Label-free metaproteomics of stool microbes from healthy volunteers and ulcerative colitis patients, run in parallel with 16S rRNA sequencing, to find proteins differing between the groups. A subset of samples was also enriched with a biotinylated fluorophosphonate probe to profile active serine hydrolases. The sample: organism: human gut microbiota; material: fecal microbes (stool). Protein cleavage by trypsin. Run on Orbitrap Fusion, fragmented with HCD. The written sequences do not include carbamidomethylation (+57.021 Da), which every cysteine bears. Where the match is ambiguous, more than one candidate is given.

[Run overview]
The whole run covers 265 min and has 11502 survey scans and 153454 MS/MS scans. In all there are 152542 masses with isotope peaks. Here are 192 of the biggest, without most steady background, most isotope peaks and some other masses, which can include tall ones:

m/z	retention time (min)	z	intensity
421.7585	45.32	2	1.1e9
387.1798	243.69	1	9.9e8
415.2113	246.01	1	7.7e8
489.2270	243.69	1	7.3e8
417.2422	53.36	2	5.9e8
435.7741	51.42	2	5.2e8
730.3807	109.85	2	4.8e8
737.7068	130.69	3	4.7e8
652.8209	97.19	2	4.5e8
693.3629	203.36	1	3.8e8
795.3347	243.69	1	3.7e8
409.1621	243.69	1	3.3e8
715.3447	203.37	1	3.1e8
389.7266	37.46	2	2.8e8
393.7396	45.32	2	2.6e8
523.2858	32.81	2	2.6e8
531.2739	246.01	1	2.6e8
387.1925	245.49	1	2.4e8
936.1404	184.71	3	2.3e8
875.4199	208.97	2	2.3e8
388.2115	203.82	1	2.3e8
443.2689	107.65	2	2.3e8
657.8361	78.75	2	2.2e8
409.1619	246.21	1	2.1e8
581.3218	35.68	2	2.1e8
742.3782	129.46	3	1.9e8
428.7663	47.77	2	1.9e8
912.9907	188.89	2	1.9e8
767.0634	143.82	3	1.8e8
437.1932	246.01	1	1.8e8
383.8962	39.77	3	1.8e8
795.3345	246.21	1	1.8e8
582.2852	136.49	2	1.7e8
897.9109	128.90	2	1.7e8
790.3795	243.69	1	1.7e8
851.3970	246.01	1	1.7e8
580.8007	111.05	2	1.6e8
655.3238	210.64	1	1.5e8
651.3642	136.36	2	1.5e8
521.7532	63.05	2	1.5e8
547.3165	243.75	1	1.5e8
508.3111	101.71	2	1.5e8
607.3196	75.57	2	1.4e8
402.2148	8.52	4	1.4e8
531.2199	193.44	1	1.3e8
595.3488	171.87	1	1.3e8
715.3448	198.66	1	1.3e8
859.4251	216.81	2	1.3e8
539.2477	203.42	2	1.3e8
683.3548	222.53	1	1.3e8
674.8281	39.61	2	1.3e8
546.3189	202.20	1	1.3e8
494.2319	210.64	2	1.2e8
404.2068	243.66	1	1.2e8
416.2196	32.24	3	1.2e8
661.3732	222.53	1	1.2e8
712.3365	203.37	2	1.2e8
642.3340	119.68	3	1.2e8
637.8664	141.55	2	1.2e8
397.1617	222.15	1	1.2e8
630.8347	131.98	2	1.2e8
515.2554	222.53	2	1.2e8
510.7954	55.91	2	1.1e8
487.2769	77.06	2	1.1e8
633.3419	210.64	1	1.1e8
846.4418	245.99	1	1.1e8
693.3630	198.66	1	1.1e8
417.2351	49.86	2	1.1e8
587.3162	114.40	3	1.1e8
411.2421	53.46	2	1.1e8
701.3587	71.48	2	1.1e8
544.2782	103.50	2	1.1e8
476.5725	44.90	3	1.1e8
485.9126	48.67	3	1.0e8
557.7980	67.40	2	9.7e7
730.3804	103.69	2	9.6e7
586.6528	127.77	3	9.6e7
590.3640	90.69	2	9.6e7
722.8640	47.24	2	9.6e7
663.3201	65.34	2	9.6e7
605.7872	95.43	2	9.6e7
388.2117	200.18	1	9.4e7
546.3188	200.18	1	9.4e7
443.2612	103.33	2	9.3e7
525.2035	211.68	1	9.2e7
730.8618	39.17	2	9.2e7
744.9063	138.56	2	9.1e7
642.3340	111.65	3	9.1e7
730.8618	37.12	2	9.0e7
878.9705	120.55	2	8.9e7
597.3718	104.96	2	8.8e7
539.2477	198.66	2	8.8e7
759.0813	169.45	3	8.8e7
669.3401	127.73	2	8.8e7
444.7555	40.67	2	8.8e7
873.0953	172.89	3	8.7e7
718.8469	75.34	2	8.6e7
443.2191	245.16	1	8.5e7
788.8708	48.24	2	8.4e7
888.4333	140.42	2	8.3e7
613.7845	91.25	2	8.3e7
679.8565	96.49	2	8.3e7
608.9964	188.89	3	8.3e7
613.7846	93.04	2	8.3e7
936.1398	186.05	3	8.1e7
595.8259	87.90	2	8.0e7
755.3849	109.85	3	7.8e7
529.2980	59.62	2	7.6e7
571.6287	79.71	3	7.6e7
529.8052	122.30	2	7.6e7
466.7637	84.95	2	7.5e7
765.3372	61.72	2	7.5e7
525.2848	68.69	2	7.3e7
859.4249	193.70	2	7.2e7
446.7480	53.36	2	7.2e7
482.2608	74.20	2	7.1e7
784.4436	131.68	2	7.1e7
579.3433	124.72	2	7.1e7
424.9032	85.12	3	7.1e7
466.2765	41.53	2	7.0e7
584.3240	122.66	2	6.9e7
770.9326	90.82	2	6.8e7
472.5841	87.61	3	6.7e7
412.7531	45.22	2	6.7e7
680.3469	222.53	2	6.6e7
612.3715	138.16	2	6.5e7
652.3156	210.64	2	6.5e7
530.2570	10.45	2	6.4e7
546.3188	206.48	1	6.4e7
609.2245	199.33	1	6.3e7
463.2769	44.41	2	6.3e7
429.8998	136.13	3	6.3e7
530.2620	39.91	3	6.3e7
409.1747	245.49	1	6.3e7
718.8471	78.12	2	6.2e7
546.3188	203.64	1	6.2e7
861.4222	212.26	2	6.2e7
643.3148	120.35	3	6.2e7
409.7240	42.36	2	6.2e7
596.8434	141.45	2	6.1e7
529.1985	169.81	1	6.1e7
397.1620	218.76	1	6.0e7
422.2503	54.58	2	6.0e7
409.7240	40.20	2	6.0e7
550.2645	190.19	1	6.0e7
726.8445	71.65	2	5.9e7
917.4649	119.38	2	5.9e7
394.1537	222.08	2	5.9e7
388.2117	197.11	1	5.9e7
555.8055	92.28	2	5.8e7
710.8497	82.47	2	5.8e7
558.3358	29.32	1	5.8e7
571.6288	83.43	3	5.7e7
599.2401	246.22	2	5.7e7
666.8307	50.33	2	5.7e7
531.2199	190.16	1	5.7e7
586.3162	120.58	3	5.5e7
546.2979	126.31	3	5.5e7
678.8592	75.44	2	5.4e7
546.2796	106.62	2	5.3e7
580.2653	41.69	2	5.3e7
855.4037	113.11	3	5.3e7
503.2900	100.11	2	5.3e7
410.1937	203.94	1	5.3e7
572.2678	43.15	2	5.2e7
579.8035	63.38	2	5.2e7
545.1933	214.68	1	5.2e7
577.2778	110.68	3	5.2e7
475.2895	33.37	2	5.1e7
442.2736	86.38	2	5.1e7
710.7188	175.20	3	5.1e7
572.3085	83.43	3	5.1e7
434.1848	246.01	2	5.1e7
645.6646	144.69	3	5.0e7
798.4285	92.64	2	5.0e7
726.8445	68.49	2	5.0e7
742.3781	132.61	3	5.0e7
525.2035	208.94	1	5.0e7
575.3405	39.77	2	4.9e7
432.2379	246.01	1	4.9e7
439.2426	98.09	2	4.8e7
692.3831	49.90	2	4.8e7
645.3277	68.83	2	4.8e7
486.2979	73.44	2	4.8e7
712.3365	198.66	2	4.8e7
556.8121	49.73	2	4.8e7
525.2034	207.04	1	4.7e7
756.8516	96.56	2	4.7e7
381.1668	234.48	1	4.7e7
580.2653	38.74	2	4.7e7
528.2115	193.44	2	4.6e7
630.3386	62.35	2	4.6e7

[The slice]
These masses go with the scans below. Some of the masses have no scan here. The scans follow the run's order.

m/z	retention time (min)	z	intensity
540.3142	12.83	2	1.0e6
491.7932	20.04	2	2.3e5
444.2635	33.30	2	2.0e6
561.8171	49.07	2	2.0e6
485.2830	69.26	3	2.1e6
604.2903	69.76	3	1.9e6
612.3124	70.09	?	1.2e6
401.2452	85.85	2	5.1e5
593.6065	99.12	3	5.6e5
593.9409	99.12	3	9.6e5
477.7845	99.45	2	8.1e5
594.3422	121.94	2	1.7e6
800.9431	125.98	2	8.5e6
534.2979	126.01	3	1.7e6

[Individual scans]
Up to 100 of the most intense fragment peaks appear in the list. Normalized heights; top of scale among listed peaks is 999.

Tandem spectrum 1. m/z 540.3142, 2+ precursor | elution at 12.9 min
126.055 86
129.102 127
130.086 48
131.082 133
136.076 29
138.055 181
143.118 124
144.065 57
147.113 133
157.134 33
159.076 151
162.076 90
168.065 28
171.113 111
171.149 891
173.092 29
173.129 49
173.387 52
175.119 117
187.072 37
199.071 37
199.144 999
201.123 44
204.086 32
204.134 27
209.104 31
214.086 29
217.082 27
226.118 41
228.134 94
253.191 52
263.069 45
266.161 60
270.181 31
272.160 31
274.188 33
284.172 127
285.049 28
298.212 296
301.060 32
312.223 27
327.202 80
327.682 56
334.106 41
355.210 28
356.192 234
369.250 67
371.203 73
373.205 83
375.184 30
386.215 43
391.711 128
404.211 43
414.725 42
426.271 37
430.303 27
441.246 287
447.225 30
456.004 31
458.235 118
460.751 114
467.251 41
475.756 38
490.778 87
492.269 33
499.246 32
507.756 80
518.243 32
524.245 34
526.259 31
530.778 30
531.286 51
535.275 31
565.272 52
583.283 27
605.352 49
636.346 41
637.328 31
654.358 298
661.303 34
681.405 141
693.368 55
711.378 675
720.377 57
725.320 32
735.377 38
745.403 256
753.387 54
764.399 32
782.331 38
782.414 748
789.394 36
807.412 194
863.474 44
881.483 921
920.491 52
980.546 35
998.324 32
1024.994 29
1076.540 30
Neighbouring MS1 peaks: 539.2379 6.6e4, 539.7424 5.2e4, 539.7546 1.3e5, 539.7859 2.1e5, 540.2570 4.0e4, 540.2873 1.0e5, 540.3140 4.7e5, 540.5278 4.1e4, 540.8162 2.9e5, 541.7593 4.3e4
What each peak is:
147.113 y1
284.172 y2
371.203 y3
458.235 y4
654.358 y6
327.682 y6²⁺
711.378 y7
356.192 y7²⁺
782.414 y8
391.711 y8²⁺
881.483 y9
441.246 y9²⁺
980.546 y10
490.778 y10²⁺
199.144 b2
298.212 b3
369.250 b4
426.271 b5
129.102 y1-H2O
130.086 y1-NH3
266.161 y2-H2O
636.346 y6-H2O
637.328 y6-NH3
693.368 y7-H2O
764.399 y8-H2O
863.474 y9-H2O
171.149 a2
143.118 internal VA-CO
171.113 internal VA
226.118 internal AGP
228.134 internal VAG
270.181 internal VVA
327.202 internal VVAG
First choice: VVVAGPVSSHK (prob. 99%)

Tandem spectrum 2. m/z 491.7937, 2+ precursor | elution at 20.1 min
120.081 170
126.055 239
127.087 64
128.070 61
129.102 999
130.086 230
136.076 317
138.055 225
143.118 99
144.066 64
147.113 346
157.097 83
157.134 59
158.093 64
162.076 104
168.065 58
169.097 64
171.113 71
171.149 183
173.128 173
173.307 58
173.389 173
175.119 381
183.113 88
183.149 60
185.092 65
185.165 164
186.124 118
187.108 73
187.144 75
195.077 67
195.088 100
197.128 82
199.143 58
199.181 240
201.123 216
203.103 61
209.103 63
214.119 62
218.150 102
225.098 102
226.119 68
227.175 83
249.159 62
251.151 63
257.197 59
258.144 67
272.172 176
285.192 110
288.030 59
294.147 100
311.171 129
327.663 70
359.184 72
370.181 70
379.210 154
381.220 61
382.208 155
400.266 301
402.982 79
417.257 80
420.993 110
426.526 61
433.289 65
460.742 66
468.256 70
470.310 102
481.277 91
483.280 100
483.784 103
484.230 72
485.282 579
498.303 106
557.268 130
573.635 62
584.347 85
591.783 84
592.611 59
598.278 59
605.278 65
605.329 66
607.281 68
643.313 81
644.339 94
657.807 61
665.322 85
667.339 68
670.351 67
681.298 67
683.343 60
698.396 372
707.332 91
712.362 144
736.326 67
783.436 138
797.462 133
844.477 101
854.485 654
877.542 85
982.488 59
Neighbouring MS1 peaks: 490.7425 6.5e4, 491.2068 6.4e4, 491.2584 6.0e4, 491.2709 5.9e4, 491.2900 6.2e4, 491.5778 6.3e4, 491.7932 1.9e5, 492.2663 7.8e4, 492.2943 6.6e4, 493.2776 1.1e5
What each peak is:
175.119 y1
485.282 y4
584.347 y5
698.396 y6
797.462 y7
854.485 y8
186.124 b2
285.192 b3
498.303 b5
158.093 y1-NH3
468.256 y4-NH3
169.097 b2-NH3
381.220 b4-H2O
382.208 b4-NH3
481.277 b5-NH3
257.197 a3
470.310 a5
483.280 precursor-NH3²⁺
311.171 internal NVP
483.784 precursor-NH3²⁺ isotope
First choice: KGVNVPNVR (prob. 99%)

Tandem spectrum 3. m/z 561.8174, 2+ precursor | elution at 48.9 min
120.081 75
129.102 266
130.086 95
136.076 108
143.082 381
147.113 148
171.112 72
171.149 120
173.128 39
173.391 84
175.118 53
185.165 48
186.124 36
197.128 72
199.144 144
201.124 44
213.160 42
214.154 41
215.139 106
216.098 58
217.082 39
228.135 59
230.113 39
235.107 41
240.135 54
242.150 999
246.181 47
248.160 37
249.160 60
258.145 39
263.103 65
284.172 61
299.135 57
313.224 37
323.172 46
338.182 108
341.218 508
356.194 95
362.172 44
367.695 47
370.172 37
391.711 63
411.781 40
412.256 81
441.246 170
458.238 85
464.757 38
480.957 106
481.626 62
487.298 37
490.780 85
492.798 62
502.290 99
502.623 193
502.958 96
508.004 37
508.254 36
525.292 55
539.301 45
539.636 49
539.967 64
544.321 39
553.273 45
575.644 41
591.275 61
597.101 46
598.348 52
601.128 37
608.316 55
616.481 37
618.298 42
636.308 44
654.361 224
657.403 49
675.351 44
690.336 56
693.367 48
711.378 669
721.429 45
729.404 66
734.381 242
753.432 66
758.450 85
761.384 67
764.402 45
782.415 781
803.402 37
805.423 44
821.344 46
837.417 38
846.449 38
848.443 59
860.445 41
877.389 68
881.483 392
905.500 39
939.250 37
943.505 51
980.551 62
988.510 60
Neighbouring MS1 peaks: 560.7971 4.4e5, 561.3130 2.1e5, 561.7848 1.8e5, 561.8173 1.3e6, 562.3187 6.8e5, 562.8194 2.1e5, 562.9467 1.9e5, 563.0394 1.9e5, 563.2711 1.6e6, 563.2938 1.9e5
Against scan 1, the neutral mass is about 43.01 Da heavier. Recurring here: scan 1's y7, y7²⁺, y8, y8²⁺, y9, y9²⁺, y10 and y10²⁺. Moved by the same mass: scan 1's b2 to 242.150, b3 to 341.218, b4 to 412.256.
What each peak is:
147.113 y1
284.172 y2
458.238 y4
654.361 y6
711.378 y7
356.194 y7²⁺
782.415 y8
391.711 y8²⁺
881.483 y9
441.246 y9²⁺
980.551 y10
490.780 y10²⁺
143.082 b1
242.150 b2
341.218 b3
412.256 b4
129.102 y1-H2O
130.086 y1-NH3
693.367 y7-H2O
764.402 y8-H2O
214.154 a2
313.224 a3
171.112 internal VA
171.149 internal VV-CO
197.128 internal PV
199.144 internal VV
228.135 internal VAG
508.254 internal PVSSH
First choice: [Carbamyl]-VVVAGPVSSHK (prob. 90%)

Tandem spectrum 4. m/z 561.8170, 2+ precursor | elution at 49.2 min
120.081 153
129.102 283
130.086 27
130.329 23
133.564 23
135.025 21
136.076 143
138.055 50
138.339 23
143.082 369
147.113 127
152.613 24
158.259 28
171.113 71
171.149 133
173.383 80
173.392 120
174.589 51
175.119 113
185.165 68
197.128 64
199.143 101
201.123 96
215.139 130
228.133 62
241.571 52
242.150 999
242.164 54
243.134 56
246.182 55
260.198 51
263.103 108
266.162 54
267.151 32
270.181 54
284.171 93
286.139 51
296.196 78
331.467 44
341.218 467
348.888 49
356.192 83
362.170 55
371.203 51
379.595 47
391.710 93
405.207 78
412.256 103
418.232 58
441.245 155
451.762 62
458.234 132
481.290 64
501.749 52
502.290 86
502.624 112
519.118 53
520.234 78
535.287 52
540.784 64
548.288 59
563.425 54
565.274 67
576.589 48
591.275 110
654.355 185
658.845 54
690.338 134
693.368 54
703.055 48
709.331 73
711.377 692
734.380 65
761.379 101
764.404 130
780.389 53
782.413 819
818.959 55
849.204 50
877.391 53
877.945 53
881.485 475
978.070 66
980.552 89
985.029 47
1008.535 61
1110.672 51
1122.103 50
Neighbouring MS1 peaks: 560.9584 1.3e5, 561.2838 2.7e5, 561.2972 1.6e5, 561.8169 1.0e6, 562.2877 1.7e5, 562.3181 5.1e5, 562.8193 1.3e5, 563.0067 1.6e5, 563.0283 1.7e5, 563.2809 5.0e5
The same precursor as scan 3 and at about the same time. Shared peaks include that scan's y6, y7, y7²⁺, y8, y8²⁺, y9, y9²⁺ and y10.
What each peak is:
147.113 y1
284.171 y2
371.203 y3
458.234 y4
654.355 y6
711.377 y7
356.192 y7²⁺
782.413 y8
391.710 y8²⁺
881.485 y9
441.245 y9²⁺
980.552 y10
143.082 b1
242.150 b2
341.218 b3
412.256 b4
129.102 y1-H2O
130.086 y1-NH3
266.162 y2-H2O
693.368 y7-H2O
764.404 y8-H2O
171.113 internal VA
171.149 internal VV-CO
197.128 internal PV
199.143 internal VV
228.133 internal VAG
270.181 internal VVA
First choice: [Carbamyl]-VVVAGPVSSHK (prob. 90%)

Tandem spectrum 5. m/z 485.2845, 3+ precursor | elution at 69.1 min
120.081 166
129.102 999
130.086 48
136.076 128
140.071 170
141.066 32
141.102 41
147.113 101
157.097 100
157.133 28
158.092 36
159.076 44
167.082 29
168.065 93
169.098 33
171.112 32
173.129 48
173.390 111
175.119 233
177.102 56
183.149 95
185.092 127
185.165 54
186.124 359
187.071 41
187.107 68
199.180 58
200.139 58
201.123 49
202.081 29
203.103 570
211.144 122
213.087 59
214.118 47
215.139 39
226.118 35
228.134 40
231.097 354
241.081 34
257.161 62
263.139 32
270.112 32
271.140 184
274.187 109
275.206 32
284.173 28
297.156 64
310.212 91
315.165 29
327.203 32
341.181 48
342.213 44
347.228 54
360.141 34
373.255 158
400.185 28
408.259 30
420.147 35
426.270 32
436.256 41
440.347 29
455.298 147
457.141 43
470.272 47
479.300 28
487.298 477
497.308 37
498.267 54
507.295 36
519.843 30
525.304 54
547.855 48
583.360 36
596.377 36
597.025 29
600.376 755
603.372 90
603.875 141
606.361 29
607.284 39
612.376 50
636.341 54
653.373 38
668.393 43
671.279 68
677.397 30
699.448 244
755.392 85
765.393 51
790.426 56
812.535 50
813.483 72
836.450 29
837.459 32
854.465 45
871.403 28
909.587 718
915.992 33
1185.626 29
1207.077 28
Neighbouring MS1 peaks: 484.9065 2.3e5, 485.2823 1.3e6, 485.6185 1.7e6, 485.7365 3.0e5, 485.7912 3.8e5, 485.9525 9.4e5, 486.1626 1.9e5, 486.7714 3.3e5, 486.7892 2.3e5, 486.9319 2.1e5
What each peak is:
175.119 y1
274.187 y2
373.255 y3
487.298 y4
600.376 y5
699.448 y6
812.535 y7
909.587 y8
455.298 y8²⁺
547.855 y10²⁺
612.376 y11²⁺
231.097 b2
360.141 b3
755.392 b7
854.465 b8
158.092 y1-NH3
257.161 y2-NH3
470.272 y4-NH3
583.360 y5-NH3
603.372 y11-H2O²⁺
213.087 b2-H2O
836.450 b8-H2O
203.103 a2
159.076 internal EG-CO
183.149 internal PL-CO
186.124 internal GK
187.071 internal EG
200.139 internal LN-CO
211.144 internal PL
214.118 internal NV
228.134 internal LN
297.156 internal EGK-H2O
310.212 internal PLV
315.165 internal EGK
327.203 internal VLN
426.270 internal VLNV
First choice: TEEGKPLVLNVVR (prob. 99%)

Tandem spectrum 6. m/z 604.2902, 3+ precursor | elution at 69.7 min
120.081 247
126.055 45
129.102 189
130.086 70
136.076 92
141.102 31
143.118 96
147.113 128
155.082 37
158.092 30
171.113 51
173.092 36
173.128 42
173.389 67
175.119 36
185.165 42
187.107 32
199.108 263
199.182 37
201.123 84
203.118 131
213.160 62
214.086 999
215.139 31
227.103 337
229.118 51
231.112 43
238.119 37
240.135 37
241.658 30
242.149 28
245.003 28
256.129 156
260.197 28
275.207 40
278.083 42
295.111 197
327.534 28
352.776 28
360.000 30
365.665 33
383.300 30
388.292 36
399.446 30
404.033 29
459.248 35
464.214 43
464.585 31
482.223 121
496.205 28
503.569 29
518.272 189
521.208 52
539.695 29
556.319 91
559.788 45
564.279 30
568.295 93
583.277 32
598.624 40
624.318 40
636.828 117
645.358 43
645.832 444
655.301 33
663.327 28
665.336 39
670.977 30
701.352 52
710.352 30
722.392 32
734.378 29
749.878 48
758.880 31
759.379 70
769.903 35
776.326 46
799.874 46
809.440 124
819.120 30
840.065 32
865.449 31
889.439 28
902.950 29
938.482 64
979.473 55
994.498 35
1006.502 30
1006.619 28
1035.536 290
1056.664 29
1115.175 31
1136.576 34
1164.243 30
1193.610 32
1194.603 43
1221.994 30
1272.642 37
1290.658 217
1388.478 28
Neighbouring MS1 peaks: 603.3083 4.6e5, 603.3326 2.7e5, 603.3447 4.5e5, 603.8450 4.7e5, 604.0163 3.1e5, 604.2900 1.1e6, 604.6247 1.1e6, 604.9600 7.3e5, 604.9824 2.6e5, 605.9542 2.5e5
What each peak is:
147.113 y1
275.207 y2
388.292 y3
809.440 y6
938.482 y7
1035.536 y8
518.272 y8²⁺
1136.576 y9
1193.610 y10
1290.658 y11
645.832 y11²⁺
710.352 y12²⁺
758.880 y13²⁺
295.111 b2
521.208 b4
776.326 b7
129.102 y1-H2O
130.086 y1-NH3
559.788 y9-H2O²⁺
1272.642 y11-H2O
636.828 y11-H2O²⁺
701.352 y12-H2O²⁺
749.878 y13-H2O²⁺
231.112 b2-CH4SO
238.119 internal PGT-H2O
256.129 internal PGT
482.223 internal PEPGT
120.081 imm(F)
136.076 imm(Y)
1194.603 y10 isotope
First choice: FM[Oxidation]PEPGTPEYEELKK (prob. 99%)

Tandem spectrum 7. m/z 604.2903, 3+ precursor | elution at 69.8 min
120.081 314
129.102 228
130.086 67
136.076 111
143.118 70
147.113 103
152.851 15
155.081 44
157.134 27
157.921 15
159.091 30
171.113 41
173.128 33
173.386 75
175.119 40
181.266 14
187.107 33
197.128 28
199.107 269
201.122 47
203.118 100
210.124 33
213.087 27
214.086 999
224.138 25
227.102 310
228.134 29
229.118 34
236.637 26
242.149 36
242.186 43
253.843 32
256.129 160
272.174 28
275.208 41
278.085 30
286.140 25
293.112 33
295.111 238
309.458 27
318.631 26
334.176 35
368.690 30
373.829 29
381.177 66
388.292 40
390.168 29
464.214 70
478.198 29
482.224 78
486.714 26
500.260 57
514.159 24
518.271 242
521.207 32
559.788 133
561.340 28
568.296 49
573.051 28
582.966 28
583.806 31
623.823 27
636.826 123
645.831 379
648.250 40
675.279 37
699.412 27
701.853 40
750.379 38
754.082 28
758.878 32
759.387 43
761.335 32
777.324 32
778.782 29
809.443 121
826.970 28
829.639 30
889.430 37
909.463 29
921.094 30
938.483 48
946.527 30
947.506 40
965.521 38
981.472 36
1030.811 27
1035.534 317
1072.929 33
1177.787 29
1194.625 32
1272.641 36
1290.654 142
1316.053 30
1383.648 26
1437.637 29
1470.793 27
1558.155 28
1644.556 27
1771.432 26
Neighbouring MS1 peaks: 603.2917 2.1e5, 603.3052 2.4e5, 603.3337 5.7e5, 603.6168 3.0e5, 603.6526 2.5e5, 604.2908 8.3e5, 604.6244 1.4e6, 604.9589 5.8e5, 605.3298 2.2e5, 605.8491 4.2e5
The same precursor as scan 6 and at about the same time. The peaks in common include scan 6's y3, y6, y7, y8, y8²⁺, y11, y11²⁺ and y13²⁺.
What each peak is:
147.113 y1
275.208 y2
388.292 y3
809.443 y6
938.483 y7
1035.534 y8
518.271 y8²⁺
1290.654 y11
645.831 y11²⁺
758.878 y13²⁺
295.111 b2
521.207 b4
675.279 b6
129.102 y1-H2O
130.086 y1-NH3
559.788 y9-H2O²⁺
1272.641 y11-H2O
636.826 y11-H2O²⁺
256.129 internal PGT
381.177 internal PEPG
390.168 internal PEY
482.224 internal PEPGT
648.250 internal PEYEE
761.335 internal PEYEEL
120.081 imm(F)
136.076 imm(Y)
759.387 y13²⁺ isotope
First choice: FM[Oxidation]PEPGTPEYEELKK (prob. 99%)

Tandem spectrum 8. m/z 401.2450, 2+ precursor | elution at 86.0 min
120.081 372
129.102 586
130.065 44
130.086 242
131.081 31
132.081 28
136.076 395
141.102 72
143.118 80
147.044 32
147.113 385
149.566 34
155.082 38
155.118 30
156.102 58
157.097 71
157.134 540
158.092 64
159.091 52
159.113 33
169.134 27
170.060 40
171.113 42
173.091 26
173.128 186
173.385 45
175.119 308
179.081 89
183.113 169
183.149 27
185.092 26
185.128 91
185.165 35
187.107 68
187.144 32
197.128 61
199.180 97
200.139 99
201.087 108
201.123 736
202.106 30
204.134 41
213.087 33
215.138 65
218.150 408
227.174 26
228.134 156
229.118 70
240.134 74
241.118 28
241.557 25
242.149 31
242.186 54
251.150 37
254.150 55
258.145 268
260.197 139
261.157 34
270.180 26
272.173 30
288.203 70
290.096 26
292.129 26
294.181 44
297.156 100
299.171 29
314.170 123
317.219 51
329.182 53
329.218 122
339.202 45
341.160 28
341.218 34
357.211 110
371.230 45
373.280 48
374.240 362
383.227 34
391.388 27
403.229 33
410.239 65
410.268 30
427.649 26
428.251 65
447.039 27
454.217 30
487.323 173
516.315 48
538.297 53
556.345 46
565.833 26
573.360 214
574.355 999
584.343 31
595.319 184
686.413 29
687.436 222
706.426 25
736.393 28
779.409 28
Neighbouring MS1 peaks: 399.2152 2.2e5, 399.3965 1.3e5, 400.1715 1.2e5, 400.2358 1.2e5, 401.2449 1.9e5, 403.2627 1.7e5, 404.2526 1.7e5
What each peak is:
147.113 y1
218.150 y2
317.219 y3
374.240 y4
487.323 y5
574.355 y6
687.436 y7
228.134 b2
428.251 b4
584.343 b6
129.102 y1-H2O
130.086 y1-NH3
201.123 y2-NH3
357.211 y4-NH3
556.345 y6-H2O
297.156 b3-H2O
410.239 b4-H2O
200.139 a2
240.134 internal SLG-H2O
258.145 internal SLG
270.180 internal LGV
341.218 internal LGVA
371.230 internal ISLG
First choice: [Carbamyl]-AISLGVAK (prob. 90%)

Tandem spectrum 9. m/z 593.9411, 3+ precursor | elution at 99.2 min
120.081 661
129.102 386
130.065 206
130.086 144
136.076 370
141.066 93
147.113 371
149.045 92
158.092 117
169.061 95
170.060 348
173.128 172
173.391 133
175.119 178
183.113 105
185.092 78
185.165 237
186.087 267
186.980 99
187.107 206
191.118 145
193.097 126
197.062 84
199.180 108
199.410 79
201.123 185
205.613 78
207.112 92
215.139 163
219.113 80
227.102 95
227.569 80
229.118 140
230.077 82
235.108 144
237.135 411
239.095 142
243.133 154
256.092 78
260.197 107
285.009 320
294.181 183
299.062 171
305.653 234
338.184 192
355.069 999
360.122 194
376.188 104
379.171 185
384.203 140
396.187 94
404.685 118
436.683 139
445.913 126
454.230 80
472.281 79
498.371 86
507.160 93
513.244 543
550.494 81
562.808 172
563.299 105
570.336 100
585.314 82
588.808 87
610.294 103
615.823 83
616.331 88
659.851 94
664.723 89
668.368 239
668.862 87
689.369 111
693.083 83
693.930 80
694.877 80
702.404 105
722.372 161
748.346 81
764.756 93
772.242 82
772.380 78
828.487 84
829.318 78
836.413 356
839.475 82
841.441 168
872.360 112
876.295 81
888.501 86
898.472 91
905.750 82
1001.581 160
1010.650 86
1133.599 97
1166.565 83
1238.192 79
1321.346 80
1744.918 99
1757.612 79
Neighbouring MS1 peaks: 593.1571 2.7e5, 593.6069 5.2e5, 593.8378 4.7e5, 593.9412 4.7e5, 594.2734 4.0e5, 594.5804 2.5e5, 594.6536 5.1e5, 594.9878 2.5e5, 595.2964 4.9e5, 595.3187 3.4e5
What each peak is:
147.113 y1
294.181 y2
722.372 y6
836.413 y7
454.230 y8²⁺
237.135 b2
384.203 b3
513.244 b4
610.294 b5
305.653 b5²⁺
379.171 b6²⁺
872.360 b7
436.683 b7²⁺
129.102 y1-H2O
130.086 y1-NH3
360.122 internal PM[Oxidation]D
120.081 imm(F)
First choice: VHFEPM[Oxidation]DANGEELFK via the M+1 peak (prob. 99%)

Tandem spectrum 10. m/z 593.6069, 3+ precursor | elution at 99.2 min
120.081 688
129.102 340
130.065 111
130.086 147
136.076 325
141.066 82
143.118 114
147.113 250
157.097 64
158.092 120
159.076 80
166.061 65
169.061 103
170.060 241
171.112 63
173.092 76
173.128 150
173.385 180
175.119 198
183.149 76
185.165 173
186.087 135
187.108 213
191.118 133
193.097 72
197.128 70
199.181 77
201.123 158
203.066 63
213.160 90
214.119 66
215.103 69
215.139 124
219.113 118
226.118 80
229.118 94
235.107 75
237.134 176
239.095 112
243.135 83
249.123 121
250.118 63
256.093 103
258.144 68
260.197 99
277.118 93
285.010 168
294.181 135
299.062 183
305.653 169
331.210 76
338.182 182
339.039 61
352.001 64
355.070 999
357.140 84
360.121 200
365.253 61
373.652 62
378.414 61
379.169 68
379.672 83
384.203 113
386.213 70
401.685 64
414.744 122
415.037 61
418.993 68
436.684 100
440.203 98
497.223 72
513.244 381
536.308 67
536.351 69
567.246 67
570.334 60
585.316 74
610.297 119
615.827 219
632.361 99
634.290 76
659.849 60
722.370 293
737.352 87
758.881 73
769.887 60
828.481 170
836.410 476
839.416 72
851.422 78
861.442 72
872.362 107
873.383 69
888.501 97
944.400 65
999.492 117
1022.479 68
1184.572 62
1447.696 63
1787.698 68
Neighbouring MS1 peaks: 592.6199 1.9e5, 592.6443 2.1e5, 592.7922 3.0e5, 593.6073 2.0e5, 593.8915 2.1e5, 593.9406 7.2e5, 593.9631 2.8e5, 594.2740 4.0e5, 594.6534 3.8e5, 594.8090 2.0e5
What each peak is:
147.113 y1
294.181 y2
536.308 y4
722.370 y6
836.410 y7
1022.479 y9
237.134 b2
384.203 b3
513.244 b4
610.297 b5
305.653 b5²⁺
379.169 b6²⁺
872.362 b7
436.684 b7²⁺
129.102 y1-H2O
130.086 y1-NH3
360.121 internal PM[Oxidation]D
120.081 imm(F)
First choice: VHFEPM[Oxidation]DANGEELFK (prob. 99%)

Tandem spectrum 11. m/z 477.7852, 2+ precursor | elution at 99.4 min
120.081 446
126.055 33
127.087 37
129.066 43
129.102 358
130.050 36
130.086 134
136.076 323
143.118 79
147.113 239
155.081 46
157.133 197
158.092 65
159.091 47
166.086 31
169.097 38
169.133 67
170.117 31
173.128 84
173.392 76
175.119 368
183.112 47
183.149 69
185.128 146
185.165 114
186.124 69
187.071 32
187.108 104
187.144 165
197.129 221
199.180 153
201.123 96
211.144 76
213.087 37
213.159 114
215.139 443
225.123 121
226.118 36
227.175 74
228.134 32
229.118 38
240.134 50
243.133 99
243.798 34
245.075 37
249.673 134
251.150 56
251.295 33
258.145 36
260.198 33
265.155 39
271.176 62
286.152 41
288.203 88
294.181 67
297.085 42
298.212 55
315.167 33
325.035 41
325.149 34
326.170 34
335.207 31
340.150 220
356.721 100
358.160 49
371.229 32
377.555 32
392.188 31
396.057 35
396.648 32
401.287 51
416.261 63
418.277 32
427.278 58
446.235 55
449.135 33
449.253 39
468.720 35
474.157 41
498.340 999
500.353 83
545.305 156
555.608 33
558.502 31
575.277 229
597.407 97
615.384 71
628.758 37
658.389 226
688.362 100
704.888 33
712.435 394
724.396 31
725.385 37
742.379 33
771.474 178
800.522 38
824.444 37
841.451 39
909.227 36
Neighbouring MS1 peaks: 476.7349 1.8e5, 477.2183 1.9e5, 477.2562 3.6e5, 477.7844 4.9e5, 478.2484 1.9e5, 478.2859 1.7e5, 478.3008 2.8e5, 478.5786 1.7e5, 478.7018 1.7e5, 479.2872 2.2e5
What each peak is:
175.119 y1
288.203 y2
401.287 y3
498.340 y4
249.673 y4²⁺
597.407 y5
712.435 y6
356.721 y6²⁺
243.133 b2
358.160 b3
158.092 y1-NH3
271.176 y2-NH3
225.123 b2-H2O
340.150 b3-H2O
215.139 a2
First choice: ELDVPIIR (prob. 99%)

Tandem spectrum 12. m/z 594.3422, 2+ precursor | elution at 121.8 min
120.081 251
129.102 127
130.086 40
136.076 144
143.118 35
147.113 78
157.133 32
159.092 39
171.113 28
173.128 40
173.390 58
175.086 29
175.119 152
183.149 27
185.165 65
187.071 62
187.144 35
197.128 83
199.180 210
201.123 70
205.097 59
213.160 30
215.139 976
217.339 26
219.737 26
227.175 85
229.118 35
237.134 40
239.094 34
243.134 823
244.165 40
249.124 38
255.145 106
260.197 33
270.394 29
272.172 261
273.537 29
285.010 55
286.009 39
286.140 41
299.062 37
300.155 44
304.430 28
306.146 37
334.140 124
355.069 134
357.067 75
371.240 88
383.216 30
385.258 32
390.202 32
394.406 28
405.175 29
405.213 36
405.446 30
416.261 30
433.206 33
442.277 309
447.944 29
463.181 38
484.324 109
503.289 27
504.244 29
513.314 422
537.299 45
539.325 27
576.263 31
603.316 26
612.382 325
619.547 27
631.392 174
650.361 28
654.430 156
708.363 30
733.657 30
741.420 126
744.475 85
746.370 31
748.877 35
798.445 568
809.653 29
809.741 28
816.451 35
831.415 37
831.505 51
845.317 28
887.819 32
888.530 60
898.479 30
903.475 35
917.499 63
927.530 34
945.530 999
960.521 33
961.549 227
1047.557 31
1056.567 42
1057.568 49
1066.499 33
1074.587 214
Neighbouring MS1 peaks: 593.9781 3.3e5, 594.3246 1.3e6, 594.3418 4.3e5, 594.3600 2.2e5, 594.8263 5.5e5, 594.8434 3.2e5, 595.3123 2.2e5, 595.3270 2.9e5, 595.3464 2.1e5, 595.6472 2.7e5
What each peak is:
175.119 y1
272.172 y2
371.240 y3
484.324 y4
631.392 y5
744.475 y6
831.505 y7
416.261 y7²⁺
888.530 y8
1074.587 y10
243.134 b2
300.155 b3
255.145 y2-NH3
1057.568 y10-NH3
215.139 a2
405.213 internal GSLF
120.081 imm(F)
First choice: IEGGSLFIVPR (prob. 99%)

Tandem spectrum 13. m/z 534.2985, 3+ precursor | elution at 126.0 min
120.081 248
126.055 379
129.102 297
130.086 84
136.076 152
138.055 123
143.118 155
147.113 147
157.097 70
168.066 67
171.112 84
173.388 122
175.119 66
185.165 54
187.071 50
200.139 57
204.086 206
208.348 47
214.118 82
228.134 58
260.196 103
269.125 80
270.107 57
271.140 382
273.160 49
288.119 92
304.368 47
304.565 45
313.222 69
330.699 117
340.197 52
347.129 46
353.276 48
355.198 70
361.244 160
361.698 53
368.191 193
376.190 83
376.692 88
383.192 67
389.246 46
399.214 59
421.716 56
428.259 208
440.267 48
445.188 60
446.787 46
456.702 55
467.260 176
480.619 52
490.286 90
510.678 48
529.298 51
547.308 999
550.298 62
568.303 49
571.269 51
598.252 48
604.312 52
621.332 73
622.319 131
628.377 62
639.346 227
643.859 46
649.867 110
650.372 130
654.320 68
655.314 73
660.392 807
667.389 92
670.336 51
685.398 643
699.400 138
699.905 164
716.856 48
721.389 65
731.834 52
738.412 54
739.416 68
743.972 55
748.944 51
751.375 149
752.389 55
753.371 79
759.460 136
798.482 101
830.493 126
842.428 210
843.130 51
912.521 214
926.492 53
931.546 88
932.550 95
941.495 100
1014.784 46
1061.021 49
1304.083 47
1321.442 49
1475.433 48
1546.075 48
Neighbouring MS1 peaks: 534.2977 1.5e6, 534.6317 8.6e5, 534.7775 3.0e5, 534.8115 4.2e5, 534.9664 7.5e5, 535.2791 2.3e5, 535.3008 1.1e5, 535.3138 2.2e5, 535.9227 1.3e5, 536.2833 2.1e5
What each peak is:
147.113 y1
260.196 y2
361.244 y3
490.286 y4
547.308 y5
660.392 y6
330.699 y6²⁺
759.460 y7
830.493 y8
931.546 y9
571.269 b4
670.336 b5
842.428 b7
941.495 b8
129.102 y1-H2O
130.086 y1-NH3
529.298 y5-H2O
753.371 b6-H2O
270.107 internal GET-H2O
288.119 internal GET
932.550 y9 isotope
First choice: VPGN[HexNAc]VTAVLGETLK (prob. 65%); or VPGNVT[HexNAc]AVLGETLK (prob. 10%)

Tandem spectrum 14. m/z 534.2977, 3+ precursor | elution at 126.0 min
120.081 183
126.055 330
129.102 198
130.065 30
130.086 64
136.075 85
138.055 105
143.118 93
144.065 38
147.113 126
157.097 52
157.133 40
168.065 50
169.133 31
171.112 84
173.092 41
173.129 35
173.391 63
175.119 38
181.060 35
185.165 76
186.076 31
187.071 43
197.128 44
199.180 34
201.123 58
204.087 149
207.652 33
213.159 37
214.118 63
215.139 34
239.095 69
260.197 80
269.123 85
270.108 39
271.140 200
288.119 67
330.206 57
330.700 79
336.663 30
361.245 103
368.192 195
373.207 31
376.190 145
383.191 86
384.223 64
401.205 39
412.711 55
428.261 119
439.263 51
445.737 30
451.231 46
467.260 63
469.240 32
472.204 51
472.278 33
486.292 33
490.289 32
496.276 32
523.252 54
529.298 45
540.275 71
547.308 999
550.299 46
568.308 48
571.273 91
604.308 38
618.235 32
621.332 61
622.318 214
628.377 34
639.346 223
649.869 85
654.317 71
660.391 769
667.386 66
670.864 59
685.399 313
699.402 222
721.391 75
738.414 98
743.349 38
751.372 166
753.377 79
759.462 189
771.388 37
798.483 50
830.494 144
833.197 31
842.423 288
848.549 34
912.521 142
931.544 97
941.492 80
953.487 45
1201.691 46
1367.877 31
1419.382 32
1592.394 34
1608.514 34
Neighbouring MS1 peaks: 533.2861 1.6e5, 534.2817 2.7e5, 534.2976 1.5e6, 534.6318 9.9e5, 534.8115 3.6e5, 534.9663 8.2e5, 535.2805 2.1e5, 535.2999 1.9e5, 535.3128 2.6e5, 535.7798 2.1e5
What each peak is:
147.113 y1
260.197 y2
361.245 y3
490.289 y4
547.308 y5
660.391 y6
330.700 y6²⁺
759.462 y7
830.494 y8
931.544 y9
197.128 b2
571.273 b4
771.388 b6
842.423 b7
941.492 b8
129.102 y1-H2O
130.086 y1-NH3
472.278 y4-H2O
529.298 y5-H2O
753.377 b6-H2O
169.133 a2
270.108 internal GET-H2O
288.119 internal GET
401.205 internal LGET
472.204 internal PGN[HexNAc]
First choice: VPGN[HexNAc]VTAVLGETLK (prob. 65%); or VPGNVT[HexNAc]AVLGETLK (prob. 20%)

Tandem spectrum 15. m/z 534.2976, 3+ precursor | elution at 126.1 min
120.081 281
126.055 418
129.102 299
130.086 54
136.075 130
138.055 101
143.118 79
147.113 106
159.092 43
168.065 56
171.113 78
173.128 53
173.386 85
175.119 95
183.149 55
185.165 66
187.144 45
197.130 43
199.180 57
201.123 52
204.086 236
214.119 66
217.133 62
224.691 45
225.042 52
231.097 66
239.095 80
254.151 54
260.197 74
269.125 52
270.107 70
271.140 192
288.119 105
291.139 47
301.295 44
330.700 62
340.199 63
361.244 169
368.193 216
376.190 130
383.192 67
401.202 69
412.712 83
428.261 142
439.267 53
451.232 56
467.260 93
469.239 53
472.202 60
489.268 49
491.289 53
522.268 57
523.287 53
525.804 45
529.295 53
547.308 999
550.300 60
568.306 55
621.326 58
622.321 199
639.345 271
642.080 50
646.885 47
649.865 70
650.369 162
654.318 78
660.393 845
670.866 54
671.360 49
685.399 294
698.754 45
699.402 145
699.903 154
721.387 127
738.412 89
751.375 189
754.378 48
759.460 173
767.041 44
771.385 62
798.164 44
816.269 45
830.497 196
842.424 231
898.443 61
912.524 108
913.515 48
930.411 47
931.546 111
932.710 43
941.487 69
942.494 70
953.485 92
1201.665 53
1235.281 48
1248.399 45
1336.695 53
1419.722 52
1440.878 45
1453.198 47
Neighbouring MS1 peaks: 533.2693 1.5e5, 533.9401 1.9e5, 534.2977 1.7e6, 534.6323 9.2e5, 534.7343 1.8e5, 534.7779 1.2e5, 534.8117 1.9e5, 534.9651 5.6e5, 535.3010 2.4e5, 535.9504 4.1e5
What each peak is:
147.113 y1
260.197 y2
361.244 y3
547.308 y5
660.393 y6
330.700 y6²⁺
759.460 y7
830.497 y8
197.130 b2
254.151 b3
368.193 b4
467.260 b5
771.385 b6
842.424 b7
941.487 b8
129.102 y1-H2O
130.086 y1-NH3
529.295 y5-H2O
340.199 a4
439.267 a5
269.125 internal PGN
270.107 internal GET-H2O
271.140 internal GNV
288.119 internal GET
401.202 internal LGET
942.494 b8 isotope
First choice: VPGNVT[HexNAc]AVLGETLK (prob. 70%); or VPGN[HexNAc]VTAVLGETLK (prob. 15%)

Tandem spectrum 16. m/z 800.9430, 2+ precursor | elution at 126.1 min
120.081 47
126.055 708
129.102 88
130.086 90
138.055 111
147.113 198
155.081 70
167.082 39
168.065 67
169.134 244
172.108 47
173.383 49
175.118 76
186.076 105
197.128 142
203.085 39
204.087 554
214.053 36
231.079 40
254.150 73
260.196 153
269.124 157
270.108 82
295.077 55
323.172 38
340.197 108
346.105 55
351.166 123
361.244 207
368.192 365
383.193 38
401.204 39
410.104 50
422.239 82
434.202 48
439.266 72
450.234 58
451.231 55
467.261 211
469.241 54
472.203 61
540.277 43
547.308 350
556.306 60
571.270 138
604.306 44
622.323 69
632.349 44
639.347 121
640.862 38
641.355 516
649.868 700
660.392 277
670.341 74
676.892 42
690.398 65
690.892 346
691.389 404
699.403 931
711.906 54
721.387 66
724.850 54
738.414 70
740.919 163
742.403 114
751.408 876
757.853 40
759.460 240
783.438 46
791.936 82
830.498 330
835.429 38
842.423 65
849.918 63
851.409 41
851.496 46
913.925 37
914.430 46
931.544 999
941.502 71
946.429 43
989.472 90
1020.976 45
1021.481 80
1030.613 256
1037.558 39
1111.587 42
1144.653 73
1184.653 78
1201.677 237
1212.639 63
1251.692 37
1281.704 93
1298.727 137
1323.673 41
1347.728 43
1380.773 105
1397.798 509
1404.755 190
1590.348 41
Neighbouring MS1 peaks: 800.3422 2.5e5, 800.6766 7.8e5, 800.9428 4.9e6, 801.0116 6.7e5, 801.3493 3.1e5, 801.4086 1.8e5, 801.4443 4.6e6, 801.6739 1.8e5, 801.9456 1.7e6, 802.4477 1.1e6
What each peak is:
147.113 y1
260.196 y2
361.244 y3
547.308 y5
660.392 y6
759.460 y7
830.498 y8
931.544 y9
1030.613 y10
1347.728 y11
1404.755 y12
751.408 y13²⁺
197.128 b2
254.150 b3
571.270 b4
670.341 b5
842.423 b7
129.102 y1-H2O
130.086 y1-NH3
742.403 y13-H2O²⁺
1037.558 b9-NH3
1323.673 b12-H2O
169.134 a2
791.936 precursor-H2O²⁺
401.204 internal LGET
472.203 internal PGN[HexNAc]
First choice: VPGN[HexNAc]VTAVLGETLK (prob. 85%)

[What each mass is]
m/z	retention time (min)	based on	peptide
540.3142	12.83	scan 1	VVVAGPVSSHK
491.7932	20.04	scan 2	KGVNVPNVR
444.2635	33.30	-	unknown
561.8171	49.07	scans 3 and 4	[Carbamyl]-VVVAGPVSSHK
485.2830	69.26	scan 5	TEEGKPLVLNVVR
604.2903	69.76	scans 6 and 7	FM[Oxidation]PEPGTPEYEELKK
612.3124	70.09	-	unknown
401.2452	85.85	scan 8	[Carbamyl]-AISLGVAK
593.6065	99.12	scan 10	VHFEPM[Oxidation]DANGEELFK
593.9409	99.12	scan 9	VHFEPM[Oxidation]DANGEELFK via the M+1 peak
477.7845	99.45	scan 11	ELDVPIIR
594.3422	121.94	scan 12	IEGGSLFIVPR
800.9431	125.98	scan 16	VPGN[HexNAc]VTAVLGETLK
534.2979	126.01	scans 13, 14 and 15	VPGNVT[HexNAc]AVLGETLK (site uncertain)